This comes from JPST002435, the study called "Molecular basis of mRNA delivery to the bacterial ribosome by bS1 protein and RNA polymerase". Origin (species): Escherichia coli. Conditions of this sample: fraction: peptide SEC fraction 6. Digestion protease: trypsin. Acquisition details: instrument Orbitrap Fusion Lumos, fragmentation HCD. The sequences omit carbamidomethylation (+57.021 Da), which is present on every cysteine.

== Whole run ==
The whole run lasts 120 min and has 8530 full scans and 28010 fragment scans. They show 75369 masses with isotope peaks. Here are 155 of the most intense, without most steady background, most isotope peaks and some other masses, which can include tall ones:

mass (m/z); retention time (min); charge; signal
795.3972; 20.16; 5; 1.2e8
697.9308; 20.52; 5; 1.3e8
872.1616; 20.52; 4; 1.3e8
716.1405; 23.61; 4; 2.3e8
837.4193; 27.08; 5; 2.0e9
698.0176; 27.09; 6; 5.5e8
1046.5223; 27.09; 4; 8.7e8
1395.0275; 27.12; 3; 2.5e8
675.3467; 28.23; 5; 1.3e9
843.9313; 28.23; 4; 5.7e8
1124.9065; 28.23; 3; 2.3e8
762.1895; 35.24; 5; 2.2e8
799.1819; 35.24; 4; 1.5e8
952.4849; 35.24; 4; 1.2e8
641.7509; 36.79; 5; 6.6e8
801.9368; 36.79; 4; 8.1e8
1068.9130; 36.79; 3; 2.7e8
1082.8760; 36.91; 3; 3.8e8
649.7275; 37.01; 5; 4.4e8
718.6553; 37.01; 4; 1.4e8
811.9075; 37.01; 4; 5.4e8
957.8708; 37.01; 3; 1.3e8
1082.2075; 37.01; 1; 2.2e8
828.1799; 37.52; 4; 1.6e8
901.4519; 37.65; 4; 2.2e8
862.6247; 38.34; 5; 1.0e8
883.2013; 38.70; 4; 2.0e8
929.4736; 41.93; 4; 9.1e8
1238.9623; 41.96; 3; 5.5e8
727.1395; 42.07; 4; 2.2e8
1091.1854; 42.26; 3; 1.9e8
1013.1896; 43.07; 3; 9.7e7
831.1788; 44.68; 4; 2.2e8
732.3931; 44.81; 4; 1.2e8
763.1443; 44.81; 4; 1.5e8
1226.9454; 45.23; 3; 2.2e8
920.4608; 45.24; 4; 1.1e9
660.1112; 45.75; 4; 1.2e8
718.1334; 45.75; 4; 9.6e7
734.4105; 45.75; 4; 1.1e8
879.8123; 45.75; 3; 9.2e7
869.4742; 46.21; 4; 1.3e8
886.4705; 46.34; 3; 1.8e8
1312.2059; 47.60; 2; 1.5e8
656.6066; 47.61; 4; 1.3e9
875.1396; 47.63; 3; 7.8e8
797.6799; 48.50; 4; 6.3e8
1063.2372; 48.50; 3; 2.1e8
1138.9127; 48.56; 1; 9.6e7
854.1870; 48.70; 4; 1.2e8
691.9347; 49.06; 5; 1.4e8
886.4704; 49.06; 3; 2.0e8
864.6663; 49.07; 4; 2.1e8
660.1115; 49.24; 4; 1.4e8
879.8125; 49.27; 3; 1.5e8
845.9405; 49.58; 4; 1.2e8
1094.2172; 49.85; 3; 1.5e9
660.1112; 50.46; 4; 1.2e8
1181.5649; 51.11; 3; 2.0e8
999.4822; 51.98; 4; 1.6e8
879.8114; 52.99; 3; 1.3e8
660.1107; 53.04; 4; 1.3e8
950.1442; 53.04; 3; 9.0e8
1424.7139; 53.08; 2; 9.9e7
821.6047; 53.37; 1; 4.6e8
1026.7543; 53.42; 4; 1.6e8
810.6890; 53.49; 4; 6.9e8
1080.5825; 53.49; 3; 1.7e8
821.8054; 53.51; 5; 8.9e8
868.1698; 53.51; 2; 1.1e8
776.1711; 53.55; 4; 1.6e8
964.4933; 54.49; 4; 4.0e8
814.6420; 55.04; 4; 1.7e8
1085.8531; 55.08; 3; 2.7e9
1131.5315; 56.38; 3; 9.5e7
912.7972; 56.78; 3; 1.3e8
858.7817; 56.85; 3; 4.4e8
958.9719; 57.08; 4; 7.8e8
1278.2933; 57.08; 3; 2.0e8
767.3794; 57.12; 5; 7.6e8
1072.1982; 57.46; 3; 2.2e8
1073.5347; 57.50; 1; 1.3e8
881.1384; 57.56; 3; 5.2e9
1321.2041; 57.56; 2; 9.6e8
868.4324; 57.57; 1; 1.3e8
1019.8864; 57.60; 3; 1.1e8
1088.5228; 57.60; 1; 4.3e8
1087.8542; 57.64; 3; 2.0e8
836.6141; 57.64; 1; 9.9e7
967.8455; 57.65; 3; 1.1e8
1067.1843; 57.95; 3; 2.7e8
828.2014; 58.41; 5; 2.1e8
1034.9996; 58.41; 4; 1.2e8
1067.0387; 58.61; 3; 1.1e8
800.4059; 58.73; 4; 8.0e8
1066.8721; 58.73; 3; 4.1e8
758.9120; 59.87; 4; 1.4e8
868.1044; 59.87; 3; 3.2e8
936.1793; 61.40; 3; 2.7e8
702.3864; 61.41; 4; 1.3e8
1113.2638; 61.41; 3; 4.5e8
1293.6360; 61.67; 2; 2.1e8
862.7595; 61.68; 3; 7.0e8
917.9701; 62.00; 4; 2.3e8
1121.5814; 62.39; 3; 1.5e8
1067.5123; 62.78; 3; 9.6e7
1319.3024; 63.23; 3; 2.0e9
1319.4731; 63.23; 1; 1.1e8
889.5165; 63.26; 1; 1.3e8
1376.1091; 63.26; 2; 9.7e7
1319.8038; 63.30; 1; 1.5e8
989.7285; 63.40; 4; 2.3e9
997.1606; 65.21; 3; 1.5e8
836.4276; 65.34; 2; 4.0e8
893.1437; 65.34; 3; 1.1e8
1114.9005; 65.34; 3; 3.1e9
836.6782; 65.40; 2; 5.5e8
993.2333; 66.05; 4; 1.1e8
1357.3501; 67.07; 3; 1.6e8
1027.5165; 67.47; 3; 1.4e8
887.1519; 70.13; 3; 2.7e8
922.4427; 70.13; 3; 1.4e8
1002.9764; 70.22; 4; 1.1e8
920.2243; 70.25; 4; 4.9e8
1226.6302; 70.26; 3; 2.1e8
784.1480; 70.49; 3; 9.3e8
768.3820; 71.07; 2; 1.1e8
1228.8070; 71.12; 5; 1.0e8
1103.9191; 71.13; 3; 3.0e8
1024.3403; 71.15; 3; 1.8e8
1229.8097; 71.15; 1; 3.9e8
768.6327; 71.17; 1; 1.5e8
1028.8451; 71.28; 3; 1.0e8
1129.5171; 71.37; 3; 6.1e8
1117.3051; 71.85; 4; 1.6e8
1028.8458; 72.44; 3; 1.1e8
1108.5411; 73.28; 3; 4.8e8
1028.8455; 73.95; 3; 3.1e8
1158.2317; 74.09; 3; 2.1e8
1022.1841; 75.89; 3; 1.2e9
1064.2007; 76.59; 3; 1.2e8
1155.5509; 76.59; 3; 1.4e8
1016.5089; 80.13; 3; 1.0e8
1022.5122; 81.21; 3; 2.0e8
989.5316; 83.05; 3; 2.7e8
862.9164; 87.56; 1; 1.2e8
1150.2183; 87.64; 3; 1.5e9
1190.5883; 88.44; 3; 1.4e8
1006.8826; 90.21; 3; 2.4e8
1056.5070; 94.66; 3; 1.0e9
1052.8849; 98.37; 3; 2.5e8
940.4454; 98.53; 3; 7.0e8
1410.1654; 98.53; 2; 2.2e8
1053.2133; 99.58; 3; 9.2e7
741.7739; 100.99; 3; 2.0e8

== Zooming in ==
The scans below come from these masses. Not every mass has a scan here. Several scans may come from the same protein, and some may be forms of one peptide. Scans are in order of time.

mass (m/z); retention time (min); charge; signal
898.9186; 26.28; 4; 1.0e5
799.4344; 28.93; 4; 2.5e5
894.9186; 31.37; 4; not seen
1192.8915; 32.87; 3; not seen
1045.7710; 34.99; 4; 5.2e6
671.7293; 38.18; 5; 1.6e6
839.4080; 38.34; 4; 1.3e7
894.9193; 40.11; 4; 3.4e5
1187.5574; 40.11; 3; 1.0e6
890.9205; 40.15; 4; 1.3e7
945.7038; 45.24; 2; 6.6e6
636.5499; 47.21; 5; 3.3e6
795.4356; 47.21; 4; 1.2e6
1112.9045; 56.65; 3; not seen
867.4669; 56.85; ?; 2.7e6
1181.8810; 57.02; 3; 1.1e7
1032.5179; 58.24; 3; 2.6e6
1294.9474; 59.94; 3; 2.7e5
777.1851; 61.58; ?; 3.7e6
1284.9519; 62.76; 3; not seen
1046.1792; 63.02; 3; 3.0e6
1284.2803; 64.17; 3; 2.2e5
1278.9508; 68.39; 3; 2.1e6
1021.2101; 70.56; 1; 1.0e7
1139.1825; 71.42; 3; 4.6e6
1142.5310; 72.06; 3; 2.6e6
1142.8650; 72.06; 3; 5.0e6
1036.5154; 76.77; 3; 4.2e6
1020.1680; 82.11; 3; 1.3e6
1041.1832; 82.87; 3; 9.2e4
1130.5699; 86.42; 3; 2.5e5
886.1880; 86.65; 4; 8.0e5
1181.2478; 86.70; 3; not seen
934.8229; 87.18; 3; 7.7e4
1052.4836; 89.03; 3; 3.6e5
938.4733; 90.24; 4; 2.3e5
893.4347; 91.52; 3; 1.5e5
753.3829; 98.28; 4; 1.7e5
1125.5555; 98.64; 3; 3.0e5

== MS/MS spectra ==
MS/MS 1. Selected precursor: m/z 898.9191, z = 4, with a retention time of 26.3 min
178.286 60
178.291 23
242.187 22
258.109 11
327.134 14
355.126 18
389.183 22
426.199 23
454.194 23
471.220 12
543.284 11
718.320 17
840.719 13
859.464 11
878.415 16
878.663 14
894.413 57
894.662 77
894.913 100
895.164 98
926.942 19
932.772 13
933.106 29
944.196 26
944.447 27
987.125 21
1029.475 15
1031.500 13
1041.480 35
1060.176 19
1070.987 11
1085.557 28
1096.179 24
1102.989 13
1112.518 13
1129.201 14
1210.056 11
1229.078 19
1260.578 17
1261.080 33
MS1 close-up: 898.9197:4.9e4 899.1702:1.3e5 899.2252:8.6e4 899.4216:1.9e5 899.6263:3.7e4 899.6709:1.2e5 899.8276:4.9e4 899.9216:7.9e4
Best candidate: QENVYYYITTLNENYHM[Oxidation]PAM[Oxidation]PEGAEEGIRK
Certainty: very likely
Also possible: none
Fragment matches: precursor-NH3++++ M+1 894.913, precursor-NH3++++ M+2 895.164, precursor-NH3++++ 894.662, precursor-H2O++++ 894.413, y26+++ 1041.480, y22++ M+1 1261.080, y24+++ M+1 933.106, y10 1085.557, internal-VYY 426.199, b4-NH3 454.194, y25+++ 987.125, b3-NH3 355.126, y22++ 1260.578, y23+++ 878.415, y24+++ 932.772, y19++ 1102.989, y28+++ 1112.518, y22+++ 840.719, b4 471.220, b2 258.109, y21++ 1210.056, y10++ 543.284, y8 859.464, y19-CH4SO++ 1070.987

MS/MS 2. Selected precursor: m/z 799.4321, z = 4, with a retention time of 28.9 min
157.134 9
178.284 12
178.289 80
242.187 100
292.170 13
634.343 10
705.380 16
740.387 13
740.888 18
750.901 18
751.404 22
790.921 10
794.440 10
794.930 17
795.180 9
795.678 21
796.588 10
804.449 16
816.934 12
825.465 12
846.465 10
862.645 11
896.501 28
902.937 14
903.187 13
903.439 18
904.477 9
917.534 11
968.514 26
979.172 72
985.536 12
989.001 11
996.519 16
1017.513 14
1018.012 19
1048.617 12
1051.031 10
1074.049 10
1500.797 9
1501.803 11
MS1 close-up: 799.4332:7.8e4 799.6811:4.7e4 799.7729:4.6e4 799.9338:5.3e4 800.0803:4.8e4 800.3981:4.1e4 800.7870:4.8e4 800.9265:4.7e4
Best candidate: LLAITHVSNVLGTENPLAEM[Oxidation]ITLAHQHGAK
Certainty: toss-up
Also possible: none
Fragment matches: y19++ M+1 1018.012, precursor-H2O++++ 794.930, y19++ 1017.513, y15++ 816.934, b10 1048.617, y18++ 989.001, y20++ 1074.049, precursor-NH3++++ 795.180

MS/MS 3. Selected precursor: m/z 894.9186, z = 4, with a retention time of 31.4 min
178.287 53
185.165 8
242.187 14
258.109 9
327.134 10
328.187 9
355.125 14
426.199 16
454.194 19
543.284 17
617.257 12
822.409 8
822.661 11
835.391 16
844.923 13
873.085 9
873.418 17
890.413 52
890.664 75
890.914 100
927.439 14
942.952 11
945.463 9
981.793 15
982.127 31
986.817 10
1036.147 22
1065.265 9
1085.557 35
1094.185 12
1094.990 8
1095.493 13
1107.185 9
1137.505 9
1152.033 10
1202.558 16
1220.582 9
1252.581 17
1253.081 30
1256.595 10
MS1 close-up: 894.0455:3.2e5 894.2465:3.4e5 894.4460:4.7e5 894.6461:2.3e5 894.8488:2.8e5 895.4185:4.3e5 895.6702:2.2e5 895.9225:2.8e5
Best candidate: QENVYYYITTLNENYHM[Oxidation]PAMPEGAEEGIRK
Certainty: toss-up
Also possible: QENVYYYITTLNENYHMPAM[Oxidation]PEGAEEGIRK - toss-up
Fragment matches (first sequence): precursor-NH3++++ M+1 890.914, precursor-NH3++++ 890.664, precursor-H2O++++ 890.413, y10 1085.557, y25+++ M+1 982.127, y22++ M+1 1253.081, y26+++ 1036.147, b4-NH3 454.194, y10++ 543.284, y22++ 1252.581, y23+++ M+1 873.418, y22+++ 835.391, y25+++ 981.793, y24+++ 927.439, b3-NH3 355.125, y19++ M+1 1095.493, b5-NH3 617.257, internal-YY 327.134, y23+++ 873.085, b2 258.109, y22-CH4SO++ 1220.582, y28+++ 1107.185, y19++ 1094.990

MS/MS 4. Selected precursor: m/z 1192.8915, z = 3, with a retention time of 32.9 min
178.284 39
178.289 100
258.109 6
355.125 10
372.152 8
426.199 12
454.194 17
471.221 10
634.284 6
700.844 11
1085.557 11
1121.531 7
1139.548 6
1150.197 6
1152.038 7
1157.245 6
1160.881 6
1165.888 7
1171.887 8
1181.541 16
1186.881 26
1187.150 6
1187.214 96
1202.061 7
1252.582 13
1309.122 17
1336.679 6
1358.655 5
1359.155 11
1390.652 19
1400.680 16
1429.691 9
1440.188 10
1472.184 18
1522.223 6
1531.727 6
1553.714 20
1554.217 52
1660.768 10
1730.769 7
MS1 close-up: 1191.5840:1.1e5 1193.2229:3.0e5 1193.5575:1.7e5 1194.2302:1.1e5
Against scan 1, the neutral mass is about 15.99 Da lighter. The peaks in common include that scan's b2, b4 and y10. Shifted by that mass, divided by the ion's charge: scan 1's y21++ to 1202.061, y22++ to 1252.582.
Best candidate: QENVYYYITTLNENYHMPAM[Oxidation]PEGAEEGIRK
Certainty: very likely
Also possible: none
Fragment matches: precursor-NH3+++ 1187.214, y26++ M+1 1554.217, precursor-H2O+++ 1186.881, y26++ 1553.714, y24++ 1390.652, y25++ 1472.184, b4-NH3 454.194, y23++ 1309.122, y13 1400.680, y22++ 1252.582, internal-VYY 426.199, y24-CH4SO++ M+1 1359.155, y10 1085.557, y13++ 700.844, y25-CH4SO++ 1440.188, b4 471.221, b3-NH3 355.125, b3 372.152, y21++ 1202.061, y29+++ 1150.197, b2 258.109, y13-CH4SO 1336.679, y14 1531.727, b5 634.284, y24-CH4SO++ 1358.655

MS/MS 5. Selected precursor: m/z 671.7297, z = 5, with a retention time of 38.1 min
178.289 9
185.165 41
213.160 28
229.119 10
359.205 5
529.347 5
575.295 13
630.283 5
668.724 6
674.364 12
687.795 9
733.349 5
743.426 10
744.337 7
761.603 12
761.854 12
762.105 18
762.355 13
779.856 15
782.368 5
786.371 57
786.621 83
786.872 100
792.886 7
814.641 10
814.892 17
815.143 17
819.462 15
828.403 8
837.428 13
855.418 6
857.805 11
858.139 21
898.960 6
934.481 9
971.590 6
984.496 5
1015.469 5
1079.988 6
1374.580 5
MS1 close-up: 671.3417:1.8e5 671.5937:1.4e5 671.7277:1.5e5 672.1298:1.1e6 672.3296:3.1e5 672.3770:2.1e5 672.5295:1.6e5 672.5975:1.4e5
Best candidate: VLVDGAQAVMHHPVDVQALDCDFYVFSGHK
Certainty: very likely
Also possible: none
Fragment matches: a2 185.165, b2 213.160, y13++ 779.856, y7 837.428, y5 575.295, y6 674.364, y11++ 687.795, b18++ 934.481, y12++ 744.337, b17++ 898.960, y8 984.496, y11 1374.580, y10++ 630.283

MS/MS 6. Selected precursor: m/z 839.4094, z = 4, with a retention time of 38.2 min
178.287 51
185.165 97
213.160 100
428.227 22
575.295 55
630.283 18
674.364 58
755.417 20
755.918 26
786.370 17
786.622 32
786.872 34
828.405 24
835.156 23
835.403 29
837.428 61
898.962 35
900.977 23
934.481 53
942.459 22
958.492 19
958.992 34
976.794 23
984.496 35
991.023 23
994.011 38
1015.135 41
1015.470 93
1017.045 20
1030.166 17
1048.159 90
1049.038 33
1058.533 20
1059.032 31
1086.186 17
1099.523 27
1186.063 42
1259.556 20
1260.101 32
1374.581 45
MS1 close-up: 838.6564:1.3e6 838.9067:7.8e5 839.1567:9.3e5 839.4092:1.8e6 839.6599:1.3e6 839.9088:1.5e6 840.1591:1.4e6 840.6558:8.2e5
Same neutral mass as scan 5, in a different charge state and at about the same time. The peaks in common include scan 5's b17++, b18++, y5, y6, y7, y8, y10++ and y11.
Best candidate: VLVDGAQAVMHHPVDVQALDCDFYVFSGHK
Certainty: very likely
Also possible: none
Fragment matches: b2 213.160, a2 185.165, y27+++ M+1 1015.470, y28+++ 1048.159, y7 837.428, y6 674.364, y5 575.295, b18++ 934.481, y11 1374.581, b22++ 1186.063, y27+++ 1015.135, b17++ 898.962, y8 984.496, y28++++ M+2 786.872, y28++++ M+1 786.622, precursor-NH3++++ M+1 835.403, y9 1099.523, precursor-NH3++++ 835.156, b19++ 991.023, y26+++ 976.794, y4 428.227, y10 1259.556, y10++ 630.283, y28++++ 786.370

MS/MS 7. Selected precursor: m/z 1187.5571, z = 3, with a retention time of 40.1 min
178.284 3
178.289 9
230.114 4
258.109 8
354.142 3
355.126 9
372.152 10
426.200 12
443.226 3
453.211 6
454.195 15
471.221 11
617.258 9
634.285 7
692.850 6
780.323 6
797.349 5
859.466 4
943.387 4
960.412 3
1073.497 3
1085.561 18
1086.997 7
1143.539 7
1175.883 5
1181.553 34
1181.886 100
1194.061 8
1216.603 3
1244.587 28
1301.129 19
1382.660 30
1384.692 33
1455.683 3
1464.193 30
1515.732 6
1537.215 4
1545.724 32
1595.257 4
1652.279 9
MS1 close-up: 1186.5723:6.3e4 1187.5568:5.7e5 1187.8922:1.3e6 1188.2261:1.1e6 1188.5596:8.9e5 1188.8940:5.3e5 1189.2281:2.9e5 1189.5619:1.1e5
Against scan 4, the neutral mass is about 16.00 Da lighter. Recurring here: that scan's b2, b3, b4, b5 and y10. Moved by the same mass, divided by the ion's charge: scan 4's y13 to 1384.692, y13++ to 692.850, y14 to 1515.732, y21++ to 1194.061, y22++ to 1244.587.
Best candidate: QENVYYYITTLNENYHMPAMPEGAEEGIRK
Certainty: near certain
Also possible: none
Fragment matches: precursor-NH3+++ 1181.886, precursor-H2O+++ 1181.553, y13 1384.692, y26++ 1545.724, y25++ 1464.193, y24++ 1382.660, y22++ 1244.587, y23++ 1301.129, y10 1085.561, b4-NH3 454.195, b4 471.221, b3 372.152, b3-NH3 355.126, b5-NH3 617.258, y28++ 1652.279, y21++ 1194.061, b2 258.109, y19++ 1086.997, y20++ 1143.539, b5 634.285, y14 1515.732, y13++ 692.850, b6-NH3 780.323, b4-H2O 453.211, b6 797.349, y8 859.466, y27++ 1595.257, b7-NH3 943.387, a2 230.114, y26-NH3++ 1537.215, a4 443.226, b7 960.412, y11 1216.603, y25-NH3++ 1455.683, b8 1073.497, b3-H2O 354.142

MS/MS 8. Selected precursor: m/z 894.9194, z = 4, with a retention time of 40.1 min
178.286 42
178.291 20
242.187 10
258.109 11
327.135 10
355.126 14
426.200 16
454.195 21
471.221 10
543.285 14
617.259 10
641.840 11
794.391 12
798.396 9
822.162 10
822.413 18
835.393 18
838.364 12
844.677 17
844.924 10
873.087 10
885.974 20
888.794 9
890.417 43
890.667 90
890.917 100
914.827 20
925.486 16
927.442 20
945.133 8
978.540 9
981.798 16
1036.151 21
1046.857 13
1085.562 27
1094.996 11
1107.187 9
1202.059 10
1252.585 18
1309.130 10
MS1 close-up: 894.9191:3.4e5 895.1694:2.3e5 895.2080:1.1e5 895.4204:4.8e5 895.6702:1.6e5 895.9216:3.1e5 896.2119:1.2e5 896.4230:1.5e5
Best candidate: QENVYYYITTLNENYHM[Oxidation]PAMPEGAEEGIRK
Certainty: toss-up
Also possible: QENVYYYITTLNENYHMPAM[Oxidation]PEGAEEGIRK - toss-up
Fragment matches (first sequence): precursor-NH3++++ M+1 890.917, precursor-NH3++++ 890.667, precursor-H2O++++ 890.417, y10 1085.562, b4-NH3 454.195, y26+++ 1036.151, y24+++ 927.442, y22+++ 835.393, y22++ 1252.585, y25+++ 981.798, y10++ 543.285, b3-NH3 355.126, y19++ 1094.996, b2 258.109, y23+++ 873.087, internal-YY 327.135, b4 471.221, y23++ 1309.130, y21++ 1202.059, b5-NH3 617.259, y28+++ 1107.187

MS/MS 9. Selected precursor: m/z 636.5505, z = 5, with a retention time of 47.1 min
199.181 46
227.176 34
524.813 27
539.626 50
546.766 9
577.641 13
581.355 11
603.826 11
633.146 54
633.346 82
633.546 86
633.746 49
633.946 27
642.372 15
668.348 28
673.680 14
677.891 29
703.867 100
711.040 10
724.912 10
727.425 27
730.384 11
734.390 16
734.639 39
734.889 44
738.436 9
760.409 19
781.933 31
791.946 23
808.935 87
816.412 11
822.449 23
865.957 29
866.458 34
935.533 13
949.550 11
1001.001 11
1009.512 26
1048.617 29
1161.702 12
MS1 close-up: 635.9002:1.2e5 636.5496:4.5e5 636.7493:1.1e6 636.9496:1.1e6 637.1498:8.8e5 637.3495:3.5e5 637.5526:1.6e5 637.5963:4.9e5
Best candidate: LLAITHVSNVLGTENPLAEMITLAHQHGAK
Certainty: very likely
Also possible: none
Fragment matches: y13++ 703.867, y15++ 808.935, precursor-NH3^5 M+2 633.546, precursor-NH3^5 M+1 633.346, precursor-NH3^5 633.146, y15+++ 539.626, precursor-NH3^5 M+3 633.746, a2 199.181, y16++ M+1 866.458, b2 227.176, b15++ 781.933, y16++ 865.957, b10 1048.617, y12++ 668.348, b10++ 524.813, y19++ 1009.512, y14++ 760.409, y16+++ 577.641, b11 1161.702, y11++ 603.826, y19-NH3++ 1001.001, b11++ 581.355, b9 949.550, y20+++ 711.040, b14++ 724.912

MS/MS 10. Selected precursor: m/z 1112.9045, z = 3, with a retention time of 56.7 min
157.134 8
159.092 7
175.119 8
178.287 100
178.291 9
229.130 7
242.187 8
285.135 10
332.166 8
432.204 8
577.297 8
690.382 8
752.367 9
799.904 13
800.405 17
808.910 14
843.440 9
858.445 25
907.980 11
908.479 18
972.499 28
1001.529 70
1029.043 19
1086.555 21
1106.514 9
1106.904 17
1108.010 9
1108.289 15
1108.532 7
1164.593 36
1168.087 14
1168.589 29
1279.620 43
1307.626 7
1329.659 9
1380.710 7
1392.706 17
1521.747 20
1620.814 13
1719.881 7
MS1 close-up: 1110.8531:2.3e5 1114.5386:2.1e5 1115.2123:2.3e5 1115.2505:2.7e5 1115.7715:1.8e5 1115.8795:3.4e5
Best candidate: FHFIADKQNDISSIVVELDYPVDISEVSR as its M+1 isotope
Certainty: near certain
Also possible: none
Fragment matches: y9 1001.529, y11 1279.620, y10 1164.593, b20++ M+1 1168.589, b17++ 972.499, b15++ 858.445, b19++ 1086.555, y13 1521.747, b18++ 1029.043, y16-NH3++ 908.479, y12 1392.706, b14-H2O++ M+1 800.405, b20++ 1168.087, b14++ 808.910, b14-H2O++ 799.904, y14 1620.814, b16++ 907.980, b2 285.135, b11 1329.659, b13++ 752.367, y5 577.297, y1 175.119, b3 432.204, y6 690.382, y15 1719.881

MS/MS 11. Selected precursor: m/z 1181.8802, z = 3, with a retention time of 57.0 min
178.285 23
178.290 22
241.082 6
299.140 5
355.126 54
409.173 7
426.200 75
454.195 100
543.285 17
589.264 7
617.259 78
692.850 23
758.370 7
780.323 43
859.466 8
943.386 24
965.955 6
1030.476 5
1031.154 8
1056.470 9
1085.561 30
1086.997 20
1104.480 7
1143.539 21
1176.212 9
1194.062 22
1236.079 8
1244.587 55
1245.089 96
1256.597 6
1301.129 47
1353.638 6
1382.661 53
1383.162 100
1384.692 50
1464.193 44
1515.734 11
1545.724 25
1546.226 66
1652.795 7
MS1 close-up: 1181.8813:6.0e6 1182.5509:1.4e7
Compared with scan 7, this peptide measures about 17.03 Da lighter. Shared peaks include scan 7's y19++, y20++, y21++, y22++, y23++, y24++, y25++ and y26++. Shifted by that mass: scan 7's b2 to 241.082, b3 to 355.126, b4 to 454.195, b5 to 617.259, b6 to 780.323.
Best candidate: [Gln->pyro-Glu]-QENVYYYITTLNENYHMPAMPEGAEEGIRK
Certainty: near certain
Also possible: none
Fragment matches: b4 454.195, y24++ M+1 1383.162, y22++ M+1 1245.089, b5 617.259, a4 426.200, y26++ M+1 1546.226, y22++ 1244.587, b3 355.126, y24++ 1382.661, y13 1384.692, y23++ 1301.129, y25++ 1464.193, b6 780.323, y10 1085.561, y26++ 1545.724, b7 943.386, y13++ 692.850, y21++ 1194.062, y20++ 1143.539, y19++ 1086.997, y10++ 543.285, y14 1515.734, precursor-NH3+++ 1176.212, b8 1056.470, y8 859.466, y22-NH3++ 1236.079, a5 589.264, y15 1652.795, y14++ 758.370, b11-H2O 1353.638, b2 241.082

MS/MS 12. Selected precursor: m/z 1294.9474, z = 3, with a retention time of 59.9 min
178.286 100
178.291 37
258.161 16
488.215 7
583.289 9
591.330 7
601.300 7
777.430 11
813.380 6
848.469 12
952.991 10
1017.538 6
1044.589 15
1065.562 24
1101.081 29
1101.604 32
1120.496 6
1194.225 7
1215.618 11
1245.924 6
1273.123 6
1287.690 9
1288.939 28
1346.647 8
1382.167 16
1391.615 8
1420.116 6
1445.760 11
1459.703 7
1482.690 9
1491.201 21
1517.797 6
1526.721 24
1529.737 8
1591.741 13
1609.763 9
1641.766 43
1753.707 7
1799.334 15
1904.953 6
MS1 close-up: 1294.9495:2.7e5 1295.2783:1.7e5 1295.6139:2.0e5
Best candidate: WVDSITEAW[Dioxidation]AM[Oxidation]DNDAPKPYQAGTWGPVASVAMITR
Certainty: very likely
Also possible: none
Fragment matches: y30++ 1641.766, y11 1101.604, y21++ 1101.081, precursor-H2O+++ 1288.939, y20++ 1065.562, y28++ 1526.721, y27++ 1491.201, a2 258.161, y26++ 1382.167, y33++ 1799.334, y10 1044.589, y8 848.469, y7 777.430, y23++ 1215.618, y14 1445.760, y18++ 952.991, b5-H2O 583.289, y27-NH3++ 1482.690, y12 1287.690, y30-CH4SO++ 1609.763, b24++ 1391.615, y25++ 1346.647, b15 1753.707, y5 591.330, b4 488.215, b5 601.300, y24++ 1273.123, b7-H2O 813.380, b9 1120.496, b25++ 1420.116

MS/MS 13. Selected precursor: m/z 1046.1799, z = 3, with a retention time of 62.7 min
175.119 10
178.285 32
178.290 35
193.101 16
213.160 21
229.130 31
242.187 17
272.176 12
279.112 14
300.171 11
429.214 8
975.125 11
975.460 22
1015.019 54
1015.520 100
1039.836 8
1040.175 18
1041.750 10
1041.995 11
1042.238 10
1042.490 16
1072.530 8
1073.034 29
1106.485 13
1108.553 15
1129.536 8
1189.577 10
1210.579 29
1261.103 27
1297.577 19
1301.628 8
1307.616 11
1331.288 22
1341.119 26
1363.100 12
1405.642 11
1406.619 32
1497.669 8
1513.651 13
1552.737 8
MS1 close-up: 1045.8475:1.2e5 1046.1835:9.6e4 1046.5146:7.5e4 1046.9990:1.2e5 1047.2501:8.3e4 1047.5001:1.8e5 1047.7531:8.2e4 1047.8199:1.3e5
Best candidate: LVIECTGM[Oxidation]ADPGPIIQTFFSHEVLCQ[Deamidated]R as its M+1 isotope
Certainty: toss-up
Also possible: LVIECTGM[Oxidation]ADPGPIIQ[Deamidated]TFFSHEVLCQR as its M+1 isotope - long shot
Fragment matches (first sequence): y17++ 1015.520, y18++ 1073.034, y21++ 1210.579, y22++ 1261.103, y23++ 1341.119, y25+++ M+1 975.460, b2 213.160, precursor-NH3+++ 1040.175, b10-CH4SO 1042.490, y19++ 1108.553, b10 1106.485, y24++ 1405.642, y25+++ 975.125, y1 175.119, y12 1552.737, precursor-H2O+++ 1039.836

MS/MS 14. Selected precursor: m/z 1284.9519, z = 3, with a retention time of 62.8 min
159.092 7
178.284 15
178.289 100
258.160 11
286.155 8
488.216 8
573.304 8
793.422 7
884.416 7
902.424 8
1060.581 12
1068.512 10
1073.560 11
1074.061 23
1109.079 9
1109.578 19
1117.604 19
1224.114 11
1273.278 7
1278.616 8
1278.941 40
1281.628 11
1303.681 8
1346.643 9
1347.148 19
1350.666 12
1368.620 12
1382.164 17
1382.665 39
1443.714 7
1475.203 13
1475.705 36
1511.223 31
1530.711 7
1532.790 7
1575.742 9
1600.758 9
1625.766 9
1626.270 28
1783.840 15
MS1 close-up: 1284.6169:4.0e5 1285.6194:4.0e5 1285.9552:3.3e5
Best candidate: WVDSITEAWAMDN[Deamidated]DAPKPYQAGTWGPVASVAM[Oxidation]ITR as its M+1 isotope
Certainty: likely
Also possible: WVDSITEAWAMDNDAPKPYQ[Deamidated]AGTWGPVASVAM[Oxidation]ITR as its M+1 isotope - long shot; WVDSITEAWAMDNDAPKPYQAGTWGPVASVAM[Oxidation]ITR as its M+2 isotope - long shot
Fragment matches (first sequence): precursor-NH3+++ 1278.941, y26++ 1382.665, y27++ 1475.705, y28++ 1511.223, y30++ 1626.270, y20++ M+1 1074.061, y21++ M+1 1109.578, y25++ 1347.148, y11 1117.604, y33++ 1783.840, y10 1060.581, y26-CH4SO++ 1350.666, a2 258.160, y23++ 1224.114, y24++ 1281.628, y20++ 1073.560, y21++ 1109.079, y29++ 1575.742, b8 902.424, y12 1303.681, precursor-H2O+++ 1278.616, b2 286.155, b4 488.216, immonium W 159.092, y7 793.422, b8-H2O 884.416, y15 1532.790

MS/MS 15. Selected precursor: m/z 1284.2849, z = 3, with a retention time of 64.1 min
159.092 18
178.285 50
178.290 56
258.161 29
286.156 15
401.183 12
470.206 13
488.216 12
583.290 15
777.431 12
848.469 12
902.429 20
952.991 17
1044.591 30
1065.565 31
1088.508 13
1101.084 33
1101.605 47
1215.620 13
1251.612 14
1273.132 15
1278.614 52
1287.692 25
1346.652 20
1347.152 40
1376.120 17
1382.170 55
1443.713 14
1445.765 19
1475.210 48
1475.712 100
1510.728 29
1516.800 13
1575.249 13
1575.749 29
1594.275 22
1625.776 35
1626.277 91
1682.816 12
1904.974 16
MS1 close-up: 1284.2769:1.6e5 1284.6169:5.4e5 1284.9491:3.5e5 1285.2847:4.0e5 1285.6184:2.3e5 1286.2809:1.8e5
Against scan 12, the neutral mass is about 31.99 Da lighter. Recurring here: scan 12's y14, y18++, y20++, y21++, y23++, y24++, y25++ and y26++. Moved by the same mass, divided by the ion's charge: scan 12's b9 to 1088.508, y27++ to 1475.210, y28++ to 1510.728, y30++ to 1625.776.
Best candidate: WVDSITEAWAM[Oxidation]DNDAPKPYQAGTWGPVASVAMITR
Certainty: near certain
Also possible: none
Fragment matches: y27++ M+1 1475.712, y30++ M+1 1626.277, y26++ 1382.170, precursor-NH3+++ 1278.614, y27++ 1475.210, y11 1101.605, y25++ M+1 1347.152, y30++ 1625.776, y21++ 1101.084, y20++ 1065.565, y10 1044.591, a2 258.161, y28++ 1510.728, y29++ M+1 1575.749, y12 1287.692, y25++ 1346.652, b8 902.429, y14 1445.765, immonium W 159.092, y18++ 952.991, y18 1904.974, b2 286.156, b5-H2O 583.290, y24++ 1273.132, y23++ 1215.620, y29++ 1575.249, b9 1088.508, b4-H2O 470.206, y15 1516.800, b3 401.183, y7 777.431, y8 848.469, b4 488.216

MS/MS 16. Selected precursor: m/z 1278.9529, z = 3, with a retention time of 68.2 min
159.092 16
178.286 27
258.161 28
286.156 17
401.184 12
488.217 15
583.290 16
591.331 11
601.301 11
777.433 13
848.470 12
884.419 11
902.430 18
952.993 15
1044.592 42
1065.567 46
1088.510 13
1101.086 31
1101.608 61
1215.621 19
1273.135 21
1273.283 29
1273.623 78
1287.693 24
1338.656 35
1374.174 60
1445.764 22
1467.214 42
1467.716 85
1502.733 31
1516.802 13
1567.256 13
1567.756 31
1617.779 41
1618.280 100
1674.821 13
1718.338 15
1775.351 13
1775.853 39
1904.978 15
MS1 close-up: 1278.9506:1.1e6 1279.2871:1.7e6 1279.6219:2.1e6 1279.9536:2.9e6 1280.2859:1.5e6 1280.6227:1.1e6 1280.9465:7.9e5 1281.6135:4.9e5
Compared with scan 15, this peptide measures about 16.00 Da lighter. The peaks in common include scan 15's y14, y15, y18, y18++, y20++, y21++, y23++ and y24++. Moved by the same mass, divided by the ion's charge: that scan's y25++ to 1338.656, y26++ to 1374.174, y27++ to 1467.214, y28++ to 1502.733, y29++ to 1567.256.
Best candidate: WVDSITEAWAMDNDAPKPYQAGTWGPVASVAMITR
Certainty: near certain
Also possible: none
Fragment matches: y30++ M+1 1618.280, y27++ M+1 1467.716, precursor-NH3+++ M+1 1273.623, y11 1101.608, y26++ 1374.174, y20++ 1065.567, y27++ 1467.214, y10 1044.592, y30++ 1617.779, y33++ M+1 1775.853, y25++ 1338.656, y21++ 1101.086, y28++ 1502.733, y29++ M+1 1567.756, precursor-NH3+++ 1273.283, a2 258.161, y12 1287.693, y14 1445.764, y24++ 1273.135, y23++ 1215.621, b8 902.430, b2 286.156, b5-H2O 583.290, immonium W 159.092, b4 488.217, y18++ 952.993, y18 1904.978, y7 777.433, y33++ 1775.351, y29++ 1567.256, b9 1088.510, y15 1516.802, y8 848.470, b3 401.184, y5 591.331, b8-H2O 884.419, b5 601.301

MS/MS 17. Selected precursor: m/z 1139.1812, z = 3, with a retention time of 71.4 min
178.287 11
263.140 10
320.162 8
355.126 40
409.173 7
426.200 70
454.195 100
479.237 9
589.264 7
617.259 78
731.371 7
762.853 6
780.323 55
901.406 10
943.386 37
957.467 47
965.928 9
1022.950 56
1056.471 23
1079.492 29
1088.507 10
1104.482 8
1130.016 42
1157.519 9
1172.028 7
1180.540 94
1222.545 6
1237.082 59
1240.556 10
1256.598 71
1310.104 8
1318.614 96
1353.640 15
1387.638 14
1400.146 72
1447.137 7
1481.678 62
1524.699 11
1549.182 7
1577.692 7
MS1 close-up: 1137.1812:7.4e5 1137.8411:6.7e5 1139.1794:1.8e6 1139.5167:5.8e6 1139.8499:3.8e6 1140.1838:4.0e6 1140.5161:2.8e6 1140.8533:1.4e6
Relative to scan 11, the neutral mass is about 128.10 Da lighter. The peaks in common include that scan's b3, b4, b5, b6, b7 and b8. Moved by the same mass, divided by the ion's charge: scan 11's y8 to 731.371 (y7 here), y10 to 957.467 (y9 here), y10++ to 479.237 (y9++ here), y13 to 1256.598 (y12 here), y14 to 1387.638 (y13 here).
Best candidate: [Gln->pyro-Glu]-QENVYYYITTLNENYHMPAMPEGAEEGIR
Certainty: near certain
Also possible: none
Fragment matches: b4 454.195, y23++ 1318.614, y21++ 1180.540, b5 617.259, y24++ 1400.146, y12 1256.598, a4 426.200, y25++ 1481.678, y22++ 1237.082, y18++ 1022.950, b6 780.323, y9 957.467, y20++ 1130.016, b3 355.126, b7 943.386, y19++ 1079.492, b8 1056.471, b11-H2O 1353.640, y13 1387.638, y14 1524.699, internal-VY 263.140, b10-H2O 1240.556, y16++ 901.406, y10 1088.507, b9 1157.519, y9++ 479.237, y17++ 965.928, y23-NH3++ 1310.104, y21-NH3++ 1172.028, a5 589.264, y7 731.371, y14++ 762.853

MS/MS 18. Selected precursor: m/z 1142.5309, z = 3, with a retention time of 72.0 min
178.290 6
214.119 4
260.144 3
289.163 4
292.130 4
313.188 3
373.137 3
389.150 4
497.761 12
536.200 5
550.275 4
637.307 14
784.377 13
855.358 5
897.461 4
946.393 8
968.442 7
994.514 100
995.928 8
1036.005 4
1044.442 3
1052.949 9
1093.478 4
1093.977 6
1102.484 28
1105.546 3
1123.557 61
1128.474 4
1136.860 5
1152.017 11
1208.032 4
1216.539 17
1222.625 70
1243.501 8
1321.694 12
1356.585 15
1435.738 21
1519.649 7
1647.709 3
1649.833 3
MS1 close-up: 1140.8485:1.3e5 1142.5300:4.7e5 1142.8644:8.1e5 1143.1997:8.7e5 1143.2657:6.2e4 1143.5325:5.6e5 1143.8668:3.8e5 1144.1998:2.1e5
Best candidate: MKYDTSELCDIYQEDVNVVEPLFSNFGGR
Certainty: near certain
Also possible: none
Fragment matches: y9 994.514, y11 1222.625, y10 1123.557, b18++ 1102.484, y13 1435.738, b20++ 1216.539, b11 1356.585, y6 637.307, y7 784.377, y9++ 497.761, y12 1321.694, b19++ 1152.017, b17++ 1052.949, b15++ 946.393, b16++ 995.928, b10 1243.501, b12 1519.649, b8 968.442, b18-NH3++ 1093.977, precursor-NH3+++ 1136.860, b7 855.358, internal-YQED 536.200, b20-NH3++ 1208.032, y3 289.163, internal-YQ 292.130, internal-VN 214.119, y5 550.275, y8 897.461, b9 1128.474, internal-LCD 389.150, b18-H2O++ 1093.478, b13 1647.709, b17-NH3++ 1044.442, y15 1649.833, y10-H2O 1105.546, b2 260.144, internal-VNV 313.188, internal-QED 373.137

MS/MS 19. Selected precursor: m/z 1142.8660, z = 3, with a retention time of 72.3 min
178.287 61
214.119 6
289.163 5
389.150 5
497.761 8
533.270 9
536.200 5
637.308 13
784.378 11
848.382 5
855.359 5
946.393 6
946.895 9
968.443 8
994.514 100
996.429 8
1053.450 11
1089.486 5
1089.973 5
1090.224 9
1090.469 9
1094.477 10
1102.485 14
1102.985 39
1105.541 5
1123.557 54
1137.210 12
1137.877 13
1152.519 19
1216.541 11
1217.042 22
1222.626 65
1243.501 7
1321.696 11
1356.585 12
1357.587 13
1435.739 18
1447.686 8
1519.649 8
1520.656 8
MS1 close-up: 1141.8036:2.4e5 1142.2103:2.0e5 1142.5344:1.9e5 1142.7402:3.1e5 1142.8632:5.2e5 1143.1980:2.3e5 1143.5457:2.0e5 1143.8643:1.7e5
Best candidate: MKYDTSELCDIYQEDVNVVEPLFSNFGGR as its M+1 isotope
Certainty: very likely
Also possible: none
Fragment matches: y9 994.514, y11 1222.626, y10 1123.557, b18++ M+1 1102.985, b20++ M+1 1217.042, y13 1435.739, b18++ 1102.485, b11 M+1 1357.587, y6 637.308, b11 1356.585, b20++ 1216.541, y7 784.378, y12 1321.696, b15++ M+1 946.895, b12 M+1 1520.656, y9++ 497.761, b12 1519.649, b8 968.443, b10 1243.501, internal-VN 214.119, b15++ 946.393, y10-H2O 1105.541, b7 855.359, y3 289.163, internal-YQED 536.200, internal-LCD 389.150

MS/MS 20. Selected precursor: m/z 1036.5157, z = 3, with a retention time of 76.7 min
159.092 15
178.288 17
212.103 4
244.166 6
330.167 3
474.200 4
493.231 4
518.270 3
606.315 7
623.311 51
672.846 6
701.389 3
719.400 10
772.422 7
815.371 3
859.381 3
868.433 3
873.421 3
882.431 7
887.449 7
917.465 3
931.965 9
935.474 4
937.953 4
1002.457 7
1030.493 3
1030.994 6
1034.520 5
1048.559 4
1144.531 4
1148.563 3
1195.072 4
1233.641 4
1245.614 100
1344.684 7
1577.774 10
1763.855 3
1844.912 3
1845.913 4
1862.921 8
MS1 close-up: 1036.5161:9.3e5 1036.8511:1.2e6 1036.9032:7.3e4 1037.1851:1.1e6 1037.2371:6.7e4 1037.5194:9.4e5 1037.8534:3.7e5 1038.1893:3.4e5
Best candidate: YSELLLSELGQGTADWVPNFDGTLQEPK
Certainty: near certain
Also possible: none
Fragment matches: y11 1245.614, y11++ 623.311, immonium W 159.092, b6 719.400, b15 1577.774, b17 1862.921, y12 1344.684, y8 887.449, b5 606.315, y7 772.422, y2 244.166, y12++ 672.846, y19++ M+1 1030.994, y9 1034.520, b8 935.474, b9 1048.559, internal-PN 212.103, b11 1233.641, b17-H2O M+1 1845.913, b4 493.231, internal-TADW 474.200, y17++ 937.953, y22++ 1195.072, b8-H2O 917.465, y10 1148.563, y19++ 1030.493, b16 1763.855, b6-H2O 701.389, internal-SEL 330.167, b17-H2O 1844.912

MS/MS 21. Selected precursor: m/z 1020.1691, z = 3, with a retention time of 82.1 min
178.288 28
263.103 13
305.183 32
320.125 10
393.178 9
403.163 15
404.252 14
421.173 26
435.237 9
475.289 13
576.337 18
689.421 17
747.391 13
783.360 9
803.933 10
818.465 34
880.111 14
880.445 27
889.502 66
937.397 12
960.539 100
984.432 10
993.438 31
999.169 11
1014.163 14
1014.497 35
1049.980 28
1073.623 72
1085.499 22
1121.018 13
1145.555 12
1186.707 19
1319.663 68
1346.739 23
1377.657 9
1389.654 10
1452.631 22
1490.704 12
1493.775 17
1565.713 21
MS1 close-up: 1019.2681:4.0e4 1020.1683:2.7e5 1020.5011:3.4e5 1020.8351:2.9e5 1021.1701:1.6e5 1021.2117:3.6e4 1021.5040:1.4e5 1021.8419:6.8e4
Best candidate: FDGTPW[Dioxidation]STDKDGIIM[Oxidation]CLLAAEITAVTGK
Certainty: likely
Also possible: none
Fragment matches: y10 960.539, y11 1073.623, y24++ 1319.663, y9 889.502, precursor-NH3+++ 1014.497, y8 818.465, y3 305.183, b17++ 993.438, b18++ 1049.980, b4 421.173, y13 1346.739, b19++ 1085.499, b13 1452.631, b14 1565.713, y12 1186.707, y6 576.337, y14 1493.775, y7 689.421, b4-H2O 403.163, precursor-H2O+++ 1014.163, y4 404.252, b20++ 1121.018, y14++ 747.391, y5 475.289, b2 263.103, b17-H2O++ 984.432, y15++ 803.933, b3 320.125, a4 393.178, b14++ 783.360, b25++ 1377.657

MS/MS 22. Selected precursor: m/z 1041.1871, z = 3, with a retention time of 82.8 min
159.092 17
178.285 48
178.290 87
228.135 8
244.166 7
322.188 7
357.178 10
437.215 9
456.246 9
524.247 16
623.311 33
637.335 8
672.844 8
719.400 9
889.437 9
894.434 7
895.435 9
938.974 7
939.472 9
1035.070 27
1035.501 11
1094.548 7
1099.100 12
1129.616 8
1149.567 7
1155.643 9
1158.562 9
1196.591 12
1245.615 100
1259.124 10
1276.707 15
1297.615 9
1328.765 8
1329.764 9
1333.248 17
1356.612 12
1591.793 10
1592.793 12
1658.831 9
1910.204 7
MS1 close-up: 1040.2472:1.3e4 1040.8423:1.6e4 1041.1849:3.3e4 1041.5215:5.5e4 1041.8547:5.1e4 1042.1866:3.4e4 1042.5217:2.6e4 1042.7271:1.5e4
Best candidate: YSELLLSE[Methyl]LGQGTADWVPNFDGTLQEPK
Certainty: long shot
Also possible: YSELLLSELGQGTAD[Methyl]WVPNFDGTLQEPK - long shot
Fragment matches (first sequence): y11 1245.615, y11++ 623.311, immonium W 159.092, b15 M+1 1592.793, b15 1591.793, b6 719.400, y21++ 1158.562, y12++ 672.844, y21-H2O++ 1149.567, y2 244.166

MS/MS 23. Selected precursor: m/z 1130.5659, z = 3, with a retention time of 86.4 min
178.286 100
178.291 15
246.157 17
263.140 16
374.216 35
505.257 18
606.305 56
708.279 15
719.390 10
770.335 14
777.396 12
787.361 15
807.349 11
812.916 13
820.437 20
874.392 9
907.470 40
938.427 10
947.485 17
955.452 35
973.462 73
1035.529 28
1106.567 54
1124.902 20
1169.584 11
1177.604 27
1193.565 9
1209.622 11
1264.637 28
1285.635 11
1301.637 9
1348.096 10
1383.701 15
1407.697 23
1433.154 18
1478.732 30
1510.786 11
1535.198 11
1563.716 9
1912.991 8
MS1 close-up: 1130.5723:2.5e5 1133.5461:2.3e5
Best candidate: QSSEQNLSVPVALEAASSIAE[Methyl]SAAQSTITMQAR
Certainty: very likely
Also possible: none
Fragment matches: b9 973.462, y5 606.305, y10 1106.567, y8 907.470, b9-H2O 955.452, y3 374.216, y14 1478.732, y9 1035.529, y12 1264.637, y11 1177.604, y13 1407.697, precursor-NH3+++ 1124.902, y7 820.437, y4 505.257, y2 246.157, b7 787.361, b7-NH3 770.335, b11 1169.584, y6 719.390, b8 874.392

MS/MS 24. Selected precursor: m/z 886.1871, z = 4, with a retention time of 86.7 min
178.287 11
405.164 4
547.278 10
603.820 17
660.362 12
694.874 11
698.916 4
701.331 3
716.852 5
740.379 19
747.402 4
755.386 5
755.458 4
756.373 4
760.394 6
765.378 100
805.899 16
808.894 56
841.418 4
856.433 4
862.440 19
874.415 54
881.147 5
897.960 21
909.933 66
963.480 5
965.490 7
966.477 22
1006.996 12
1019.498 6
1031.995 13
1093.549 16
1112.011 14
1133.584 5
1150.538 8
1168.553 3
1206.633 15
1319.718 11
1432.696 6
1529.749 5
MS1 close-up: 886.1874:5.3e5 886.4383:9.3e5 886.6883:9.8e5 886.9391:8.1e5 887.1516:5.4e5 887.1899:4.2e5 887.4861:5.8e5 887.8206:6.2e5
Best candidate: DMIQNHLLQILCMIAMSPPSDLSADSIRDEK
Certainty: near certain
Also possible: none
Fragment matches: y14++ 765.378, y17++ 909.933, y15++ 808.894, y16++ 874.415, y18++ 966.477, b15++ 897.960, b12++ 740.379, b10++ 603.820, b13++ 805.899, b9 1093.549, b10 1206.633, y20++ 1112.011, y19++ 1031.995, b17++ 1006.996, b11 1319.718, b8 965.490, y13 1432.696, y14 1529.749, b16++ 963.480, y13++ 716.852, y10 1133.584, internal-LCM 405.164, y6 747.402, y14-H2O++ 756.373, y21++ 1168.553
Probably co-isolated: ILGLKPTVIFADQIMYTGFAYAAR (3+), giving y7 755.386, y8 856.433, y9 1019.498, y10 1150.538

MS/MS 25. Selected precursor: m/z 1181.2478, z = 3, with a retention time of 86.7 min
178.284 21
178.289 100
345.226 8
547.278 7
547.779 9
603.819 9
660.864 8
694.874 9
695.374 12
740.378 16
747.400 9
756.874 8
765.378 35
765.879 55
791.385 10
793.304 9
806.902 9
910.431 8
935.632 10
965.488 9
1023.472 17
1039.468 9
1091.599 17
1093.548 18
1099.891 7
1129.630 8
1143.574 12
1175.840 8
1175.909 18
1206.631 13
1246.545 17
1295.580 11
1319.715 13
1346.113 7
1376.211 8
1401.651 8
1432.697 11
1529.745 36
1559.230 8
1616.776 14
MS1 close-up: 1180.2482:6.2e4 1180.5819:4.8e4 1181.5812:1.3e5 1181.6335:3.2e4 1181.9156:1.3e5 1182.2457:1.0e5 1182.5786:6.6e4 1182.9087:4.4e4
The same neutral mass as scan 24, in a different charge state and at about the same time. The peaks in common include that scan's b10, b10++, b11, b12++, y6, y13, y14 and y14++.
Best candidate: DMIQNHLLQILCMIAMSPPSDLSADSIRDEK
Certainty: very likely
Also possible: none
Fragment matches: y14++ M+1 765.879, y14 1529.745, y14++ 765.378, b9 1093.548, y19-NH3++ 1023.472, b12++ 740.378, y15 1616.776, b10 1206.631, b11 1319.715, y13 1432.697, y6 747.400, b8 965.488, b10++ 603.819

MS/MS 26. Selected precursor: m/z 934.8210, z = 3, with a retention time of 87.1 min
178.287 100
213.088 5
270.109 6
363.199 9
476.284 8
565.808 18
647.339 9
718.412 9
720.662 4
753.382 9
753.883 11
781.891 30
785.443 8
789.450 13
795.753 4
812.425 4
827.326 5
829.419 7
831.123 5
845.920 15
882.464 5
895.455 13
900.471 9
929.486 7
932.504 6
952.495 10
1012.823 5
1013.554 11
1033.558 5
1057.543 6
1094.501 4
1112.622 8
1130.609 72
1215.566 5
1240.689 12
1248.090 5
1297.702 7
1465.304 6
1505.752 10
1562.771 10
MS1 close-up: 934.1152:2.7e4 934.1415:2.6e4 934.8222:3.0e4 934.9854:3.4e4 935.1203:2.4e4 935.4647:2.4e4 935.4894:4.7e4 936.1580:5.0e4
Best candidate: TTLDQLLDIVQGPDYPTE[Methyl]AEIITSR
Certainty: very likely
Also possible: none
Fragment matches: y10 1130.609, y14++ 781.891, y10++ 565.808, y15++ 845.920, y7 789.450, y16++ 895.455, b11 1240.689, y13++ M+1 753.883, b9 1013.554, y14 1562.771, y13 1505.752, b8 900.471, y13++ 753.382, y11++ 647.339, y3 363.199, y6 718.412, b7 785.443, y4 476.284, b10 1112.622, b12 1297.702, y8 932.504, y19-NH3++ 1057.543, internal-GPD 270.109, internal-PD 213.088, y9 1033.558, b8-H2O 882.464

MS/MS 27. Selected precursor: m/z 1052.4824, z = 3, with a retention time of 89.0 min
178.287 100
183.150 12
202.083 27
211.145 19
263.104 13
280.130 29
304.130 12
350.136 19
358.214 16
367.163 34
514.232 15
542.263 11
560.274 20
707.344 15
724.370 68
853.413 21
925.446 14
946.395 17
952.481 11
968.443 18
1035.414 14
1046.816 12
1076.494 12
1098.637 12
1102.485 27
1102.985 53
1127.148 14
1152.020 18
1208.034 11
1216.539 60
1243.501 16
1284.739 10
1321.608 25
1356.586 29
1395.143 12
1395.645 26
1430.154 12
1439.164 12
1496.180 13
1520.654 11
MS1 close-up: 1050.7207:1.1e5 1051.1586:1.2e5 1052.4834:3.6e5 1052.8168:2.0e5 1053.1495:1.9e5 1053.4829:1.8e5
Against scan 18, this peptide measures about 270.15 Da lighter. The peaks in common include that scan's b8, b10, b11, b15++, b18++, b19++ and b20++. Shifted by that mass: scan 18's y5 to 280.130 (y2 here), y6 to 367.163 (y3 here), y7 to 514.232 (y4 here), y9 to 724.370 (y6 here), y10 to 853.413 (y7 here).
Best candidate: MKYDTSELCDIYQEDVNVVEPLFSNF
Certainty: very likely
Also possible: none
Fragment matches: y6 724.370, b20++ 1216.539, b18++ M+1 1102.985, y3 367.163, y2 280.130, b11 1356.586, b18++ 1102.485, internal-SN 202.083, b23++ M+1 1395.645, b22++ 1321.608, y7 853.413, y3-NH3 350.136, internal-PL 211.145, b8 968.443, b19++ 1152.020, b15++ 946.395, b10 1243.501, internal-PLF 358.214, y6-NH3 707.344, y4 514.232, y2-NH3 263.104, b24-NH3++ 1430.154, precursor-NH3+++ 1046.816, b23++ 1395.143, internal-PL-CO 183.150, b20-NH3++ 1208.034, y8 952.481

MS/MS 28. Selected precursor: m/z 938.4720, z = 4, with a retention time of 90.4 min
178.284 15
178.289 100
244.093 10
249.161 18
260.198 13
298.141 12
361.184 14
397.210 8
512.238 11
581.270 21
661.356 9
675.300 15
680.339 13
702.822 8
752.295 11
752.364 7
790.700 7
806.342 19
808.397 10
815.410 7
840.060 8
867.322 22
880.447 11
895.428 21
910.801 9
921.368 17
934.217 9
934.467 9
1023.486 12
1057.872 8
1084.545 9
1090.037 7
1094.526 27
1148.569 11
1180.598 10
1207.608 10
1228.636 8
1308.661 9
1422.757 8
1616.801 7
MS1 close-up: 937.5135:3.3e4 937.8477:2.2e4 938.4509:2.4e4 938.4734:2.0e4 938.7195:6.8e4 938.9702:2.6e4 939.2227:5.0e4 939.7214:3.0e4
Best candidate: YLLDGVIALVDAVHADEQMNQFTIAQSQVGYADR
Certainty: very likely
Also possible: none
Fragment matches: y10 1094.526, y8 895.428, y5 581.270, a2 249.161, y3 361.184, y6 680.339, y9 1023.486, b21++ 1148.569, y7 808.397, y11 1207.608, precursor-NH3++++ M+1 934.467, y12 1308.661, b20++ 1084.545, b6 661.356, precursor-NH3++++ 934.217

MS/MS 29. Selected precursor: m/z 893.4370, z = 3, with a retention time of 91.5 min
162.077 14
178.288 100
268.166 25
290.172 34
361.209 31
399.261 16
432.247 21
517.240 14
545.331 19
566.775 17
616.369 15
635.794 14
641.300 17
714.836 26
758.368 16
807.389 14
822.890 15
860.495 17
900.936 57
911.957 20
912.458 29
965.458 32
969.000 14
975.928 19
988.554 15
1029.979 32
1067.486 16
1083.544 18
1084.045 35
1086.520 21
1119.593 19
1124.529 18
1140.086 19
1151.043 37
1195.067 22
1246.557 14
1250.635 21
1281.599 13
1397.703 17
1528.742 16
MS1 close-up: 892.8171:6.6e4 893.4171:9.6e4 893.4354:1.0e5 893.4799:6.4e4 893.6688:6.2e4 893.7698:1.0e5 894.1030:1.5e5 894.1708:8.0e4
Best candidate: SIGHQDPGATSVMFMMQMLALAAKE[Methyl]
Certainty: very likely
Also possible: SIGHQDPGATSVMFMMQMLALAAK[Methyl]E - long shot
Fragment matches (first sequence): b22-NH3++ 1151.043, y2 290.172, y3 361.209, b14++ 714.836, b23++ 1195.067, y11 1250.635, y4 432.247, y10 1119.593, y5 545.331, b12-H2O++ 566.775, y8 860.495, b13++ 641.300, y12 1397.703, b20++ 1067.486, y13 1528.742, y9 988.554, y6 616.369, y1 162.077, b11-H2O++ 517.240, b13 1281.599

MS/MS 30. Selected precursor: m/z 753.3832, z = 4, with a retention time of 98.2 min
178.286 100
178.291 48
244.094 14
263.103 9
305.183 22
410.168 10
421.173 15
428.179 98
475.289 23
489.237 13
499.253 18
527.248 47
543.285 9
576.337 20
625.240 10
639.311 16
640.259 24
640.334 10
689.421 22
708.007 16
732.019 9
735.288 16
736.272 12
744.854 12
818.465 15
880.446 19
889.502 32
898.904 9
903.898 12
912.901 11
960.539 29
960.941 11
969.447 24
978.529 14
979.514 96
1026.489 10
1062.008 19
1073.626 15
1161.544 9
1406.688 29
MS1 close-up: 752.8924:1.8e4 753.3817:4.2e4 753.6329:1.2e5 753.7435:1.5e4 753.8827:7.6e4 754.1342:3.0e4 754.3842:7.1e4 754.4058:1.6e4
Best candidate: FDGTPWSTDKDGIIMCLLAAEITAVTGK
Certainty: very likely
Also possible: none
Fragment matches: y9 889.502, y10 960.539, b17++ 969.447, y5 475.289, y3 305.183, y7 689.421, y6 576.337, b4 421.173, y11 1073.626, y8 818.465, b16-H2O++ 903.898, b16++ 912.901, b2 263.103, b21++ 1161.544

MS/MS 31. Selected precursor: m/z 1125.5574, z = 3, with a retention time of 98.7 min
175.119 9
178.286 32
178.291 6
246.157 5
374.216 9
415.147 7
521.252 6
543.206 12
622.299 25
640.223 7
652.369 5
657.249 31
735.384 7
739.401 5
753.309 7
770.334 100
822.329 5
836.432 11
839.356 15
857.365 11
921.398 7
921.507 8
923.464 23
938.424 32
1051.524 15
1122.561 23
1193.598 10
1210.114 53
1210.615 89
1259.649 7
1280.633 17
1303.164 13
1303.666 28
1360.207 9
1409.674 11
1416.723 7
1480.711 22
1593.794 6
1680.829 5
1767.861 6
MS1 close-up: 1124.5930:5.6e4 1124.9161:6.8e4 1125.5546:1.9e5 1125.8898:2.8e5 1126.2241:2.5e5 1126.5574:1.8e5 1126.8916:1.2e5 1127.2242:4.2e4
Best candidate: [Gln->pyro-Glu]-QSSEQNLSVPVALEAASSIAESAAQSTITM[Oxidation]QAR
Certainty: near certain
Also possible: none
Fragment matches: b7 770.334, y24++ M+1 1210.615, y24++ 1210.114, b9-H2O 938.424, b6 657.249, y26++ M+1 1303.666, y5 622.299, y8 923.464, y10 1122.561, y14 1480.711, y12 1280.633, y9 1051.524, b8-H2O 839.356, y26++ 1303.164, b5 543.206, y13 1409.674, b8 857.365, y7 836.432, y11 1193.598, y3 374.216, y1 175.119, y6 735.384, b4 415.147, b7-NH3 753.309, y25++ 1259.649, b6-NH3 640.223, y28++ 1416.723, y15 1593.794, y17 1767.861, y4 521.252, y16 1680.829, y2 246.157

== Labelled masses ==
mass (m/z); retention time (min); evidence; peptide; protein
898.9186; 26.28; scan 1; QENVYYYITTLNENYHM[Oxidation]PAM[Oxidation]PEGAEEGIRK; aceE
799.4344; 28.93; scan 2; LLAITHVSNVLGTENPLAEM[Oxidation]ITLAHQHGAK (uncertain); sufS, if the peptide is right
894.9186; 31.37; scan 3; QENVYYYITTLNENYHM[Oxidation]PAMPEGAEEGIRK (site uncertain); aceE
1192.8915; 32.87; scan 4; QENVYYYITTLNENYHMPAM[Oxidation]PEGAEEGIRK; aceE
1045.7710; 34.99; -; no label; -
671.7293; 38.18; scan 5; VLVDGAQAVMHHPVDVQALDCDFYVFSGHK; sufS
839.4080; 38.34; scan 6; VLVDGAQAVMHHPVDVQALDCDFYVFSGHK; sufS
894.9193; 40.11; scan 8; QENVYYYITTLNENYHM[Oxidation]PAMPEGAEEGIRK (site uncertain); aceE
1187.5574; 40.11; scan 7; QENVYYYITTLNENYHMPAMPEGAEEGIRK; aceE
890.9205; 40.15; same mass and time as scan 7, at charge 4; QENVYYYITTLNENYHMPAMPEGAEEGIRK; aceE
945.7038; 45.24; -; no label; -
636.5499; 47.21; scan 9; LLAITHVSNVLGTENPLAEMITLAHQHGAK; sufS
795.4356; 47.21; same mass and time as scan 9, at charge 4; LLAITHVSNVLGTENPLAEMITLAHQHGAK; sufS
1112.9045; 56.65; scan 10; FHFIADKQNDISSIVVELDYPVDISEVSR as its M+1 isotope; yjiA
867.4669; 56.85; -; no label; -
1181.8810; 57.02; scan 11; [Gln->pyro-Glu]-QENVYYYITTLNENYHMPAMPEGAEEGIRK; aceE
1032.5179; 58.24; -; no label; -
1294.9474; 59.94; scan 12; WVDSITEAW[Dioxidation]AM[Oxidation]DNDAPKPYQAGTWGPVASVAMITR; zwf
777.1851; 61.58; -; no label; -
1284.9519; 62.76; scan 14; WVDSITEAWAMDN[Deamidated]DAPKPYQAGTWGPVASVAM[Oxidation]ITR as its M+1 isotope (uncertain); zwf
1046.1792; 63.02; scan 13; LVIECTGM[Oxidation]ADPGPIIQTFFSHEVLCQ[Deamidated]R as its M+1 isotope (uncertain); yjiA
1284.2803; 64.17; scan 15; WVDSITEAWAM[Oxidation]DNDAPKPYQAGTWGPVASVAMITR; zwf
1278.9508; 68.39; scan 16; WVDSITEAWAMDNDAPKPYQAGTWGPVASVAMITR; zwf
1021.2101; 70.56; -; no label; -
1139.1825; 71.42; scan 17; [Gln->pyro-Glu]-QENVYYYITTLNENYHMPAMPEGAEEGIR; aceE
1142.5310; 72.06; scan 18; MKYDTSELCDIYQEDVNVVEPLFSNFGGR; rraA
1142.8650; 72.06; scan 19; MKYDTSELCDIYQEDVNVVEPLFSNFGGR as its M+1 isotope; rraA
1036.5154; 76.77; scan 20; YSELLLSELGQGTADWVPNFDGTLQEPK; parC
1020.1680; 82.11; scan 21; FDGTPW[Dioxidation]STDKDGIIM[Oxidation]CLLAAEITAVTGK (uncertain); pgm, if the peptide is right
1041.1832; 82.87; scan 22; YSELLLSE[Methyl]LGQGTADWVPNFDGTLQEPK (only a guess); parC, if the peptide is right
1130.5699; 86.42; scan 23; QSSEQNLSVPVALEAASSIAE[Methyl]SAAQSTITMQAR; dhaL
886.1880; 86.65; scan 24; DMIQNHLLQILCMIAMSPPSDLSADSIRDEK; zwf
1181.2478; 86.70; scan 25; DMIQNHLLQILCMIAMSPPSDLSADSIRDEK; zwf
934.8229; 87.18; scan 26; TTLDQLLDIVQGPDYPTE[Methyl]AEIITSR; parC
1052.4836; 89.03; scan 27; MKYDTSELCDIYQEDVNVVEPLFSNF; rraA
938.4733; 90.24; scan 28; YLLDGVIALVDAVHADEQMNQFTIAQSQVGYADR; yjiA
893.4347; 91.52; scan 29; SIGHQDPGATSVMFMMQMLALAAKE[Methyl] (site uncertain); dhaL
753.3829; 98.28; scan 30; FDGTPWSTDKDGIIMCLLAAEITAVTGK; pgm
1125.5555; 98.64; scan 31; [Gln->pyro-Glu]-QSSEQNLSVPVALEAASSIAESAAQSTITM[Oxidation]QAR; dhaL

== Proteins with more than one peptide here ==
- Scans 1, 3, 4, 7, 8, 11 and 17: 2 peptides of Pyruvate dehydrogenase E1 component (aceE, P0AFG9). These scans cover residues 683-712 of its 887 residues.
- Scans 5, 6 and 9: 2 peptides of Cysteine desulfurase (sufS, Q7ADI4). These scans cover residues 167-226 of its 406 residues. Scan 2 may belong here too.
- Scans 10, 13 and 28: 3 peptides of Zinc chaperone YjiA (yjiA, P24203). These scans cover residues 94-154 and 214-242 of its 318 residues.
- Scans 12, 14, 15, 16, 24 and 25: 2 peptides of Glucose-6-phosphate 1-dehydrogenase (zwf, Q8XCJ6). These scans cover residues 234-264 and 448-482 of its 491 residues.
- Scans 18, 19 and 27: 2 peptides of Regulator of ribonuclease activity A (rraA, P0A8R2). These scans cover residues 1-29 of its 161 residues.
- Scans 20 and 26: 2 peptides of DNA topoisomerase 4 subunit A (parC, P0AFI3). These scans cover residues 128-155 and 201-225 of its 752 residues. Scan 22 may belong here too.
- Scans 23, 29 and 31: 2 peptides of PEP-dependent dihydroxyacetone kinase, ADP-binding subunit DhaL (dhaL, P76014). These scans cover residues 143-175 and 186-210 of its 210 residues.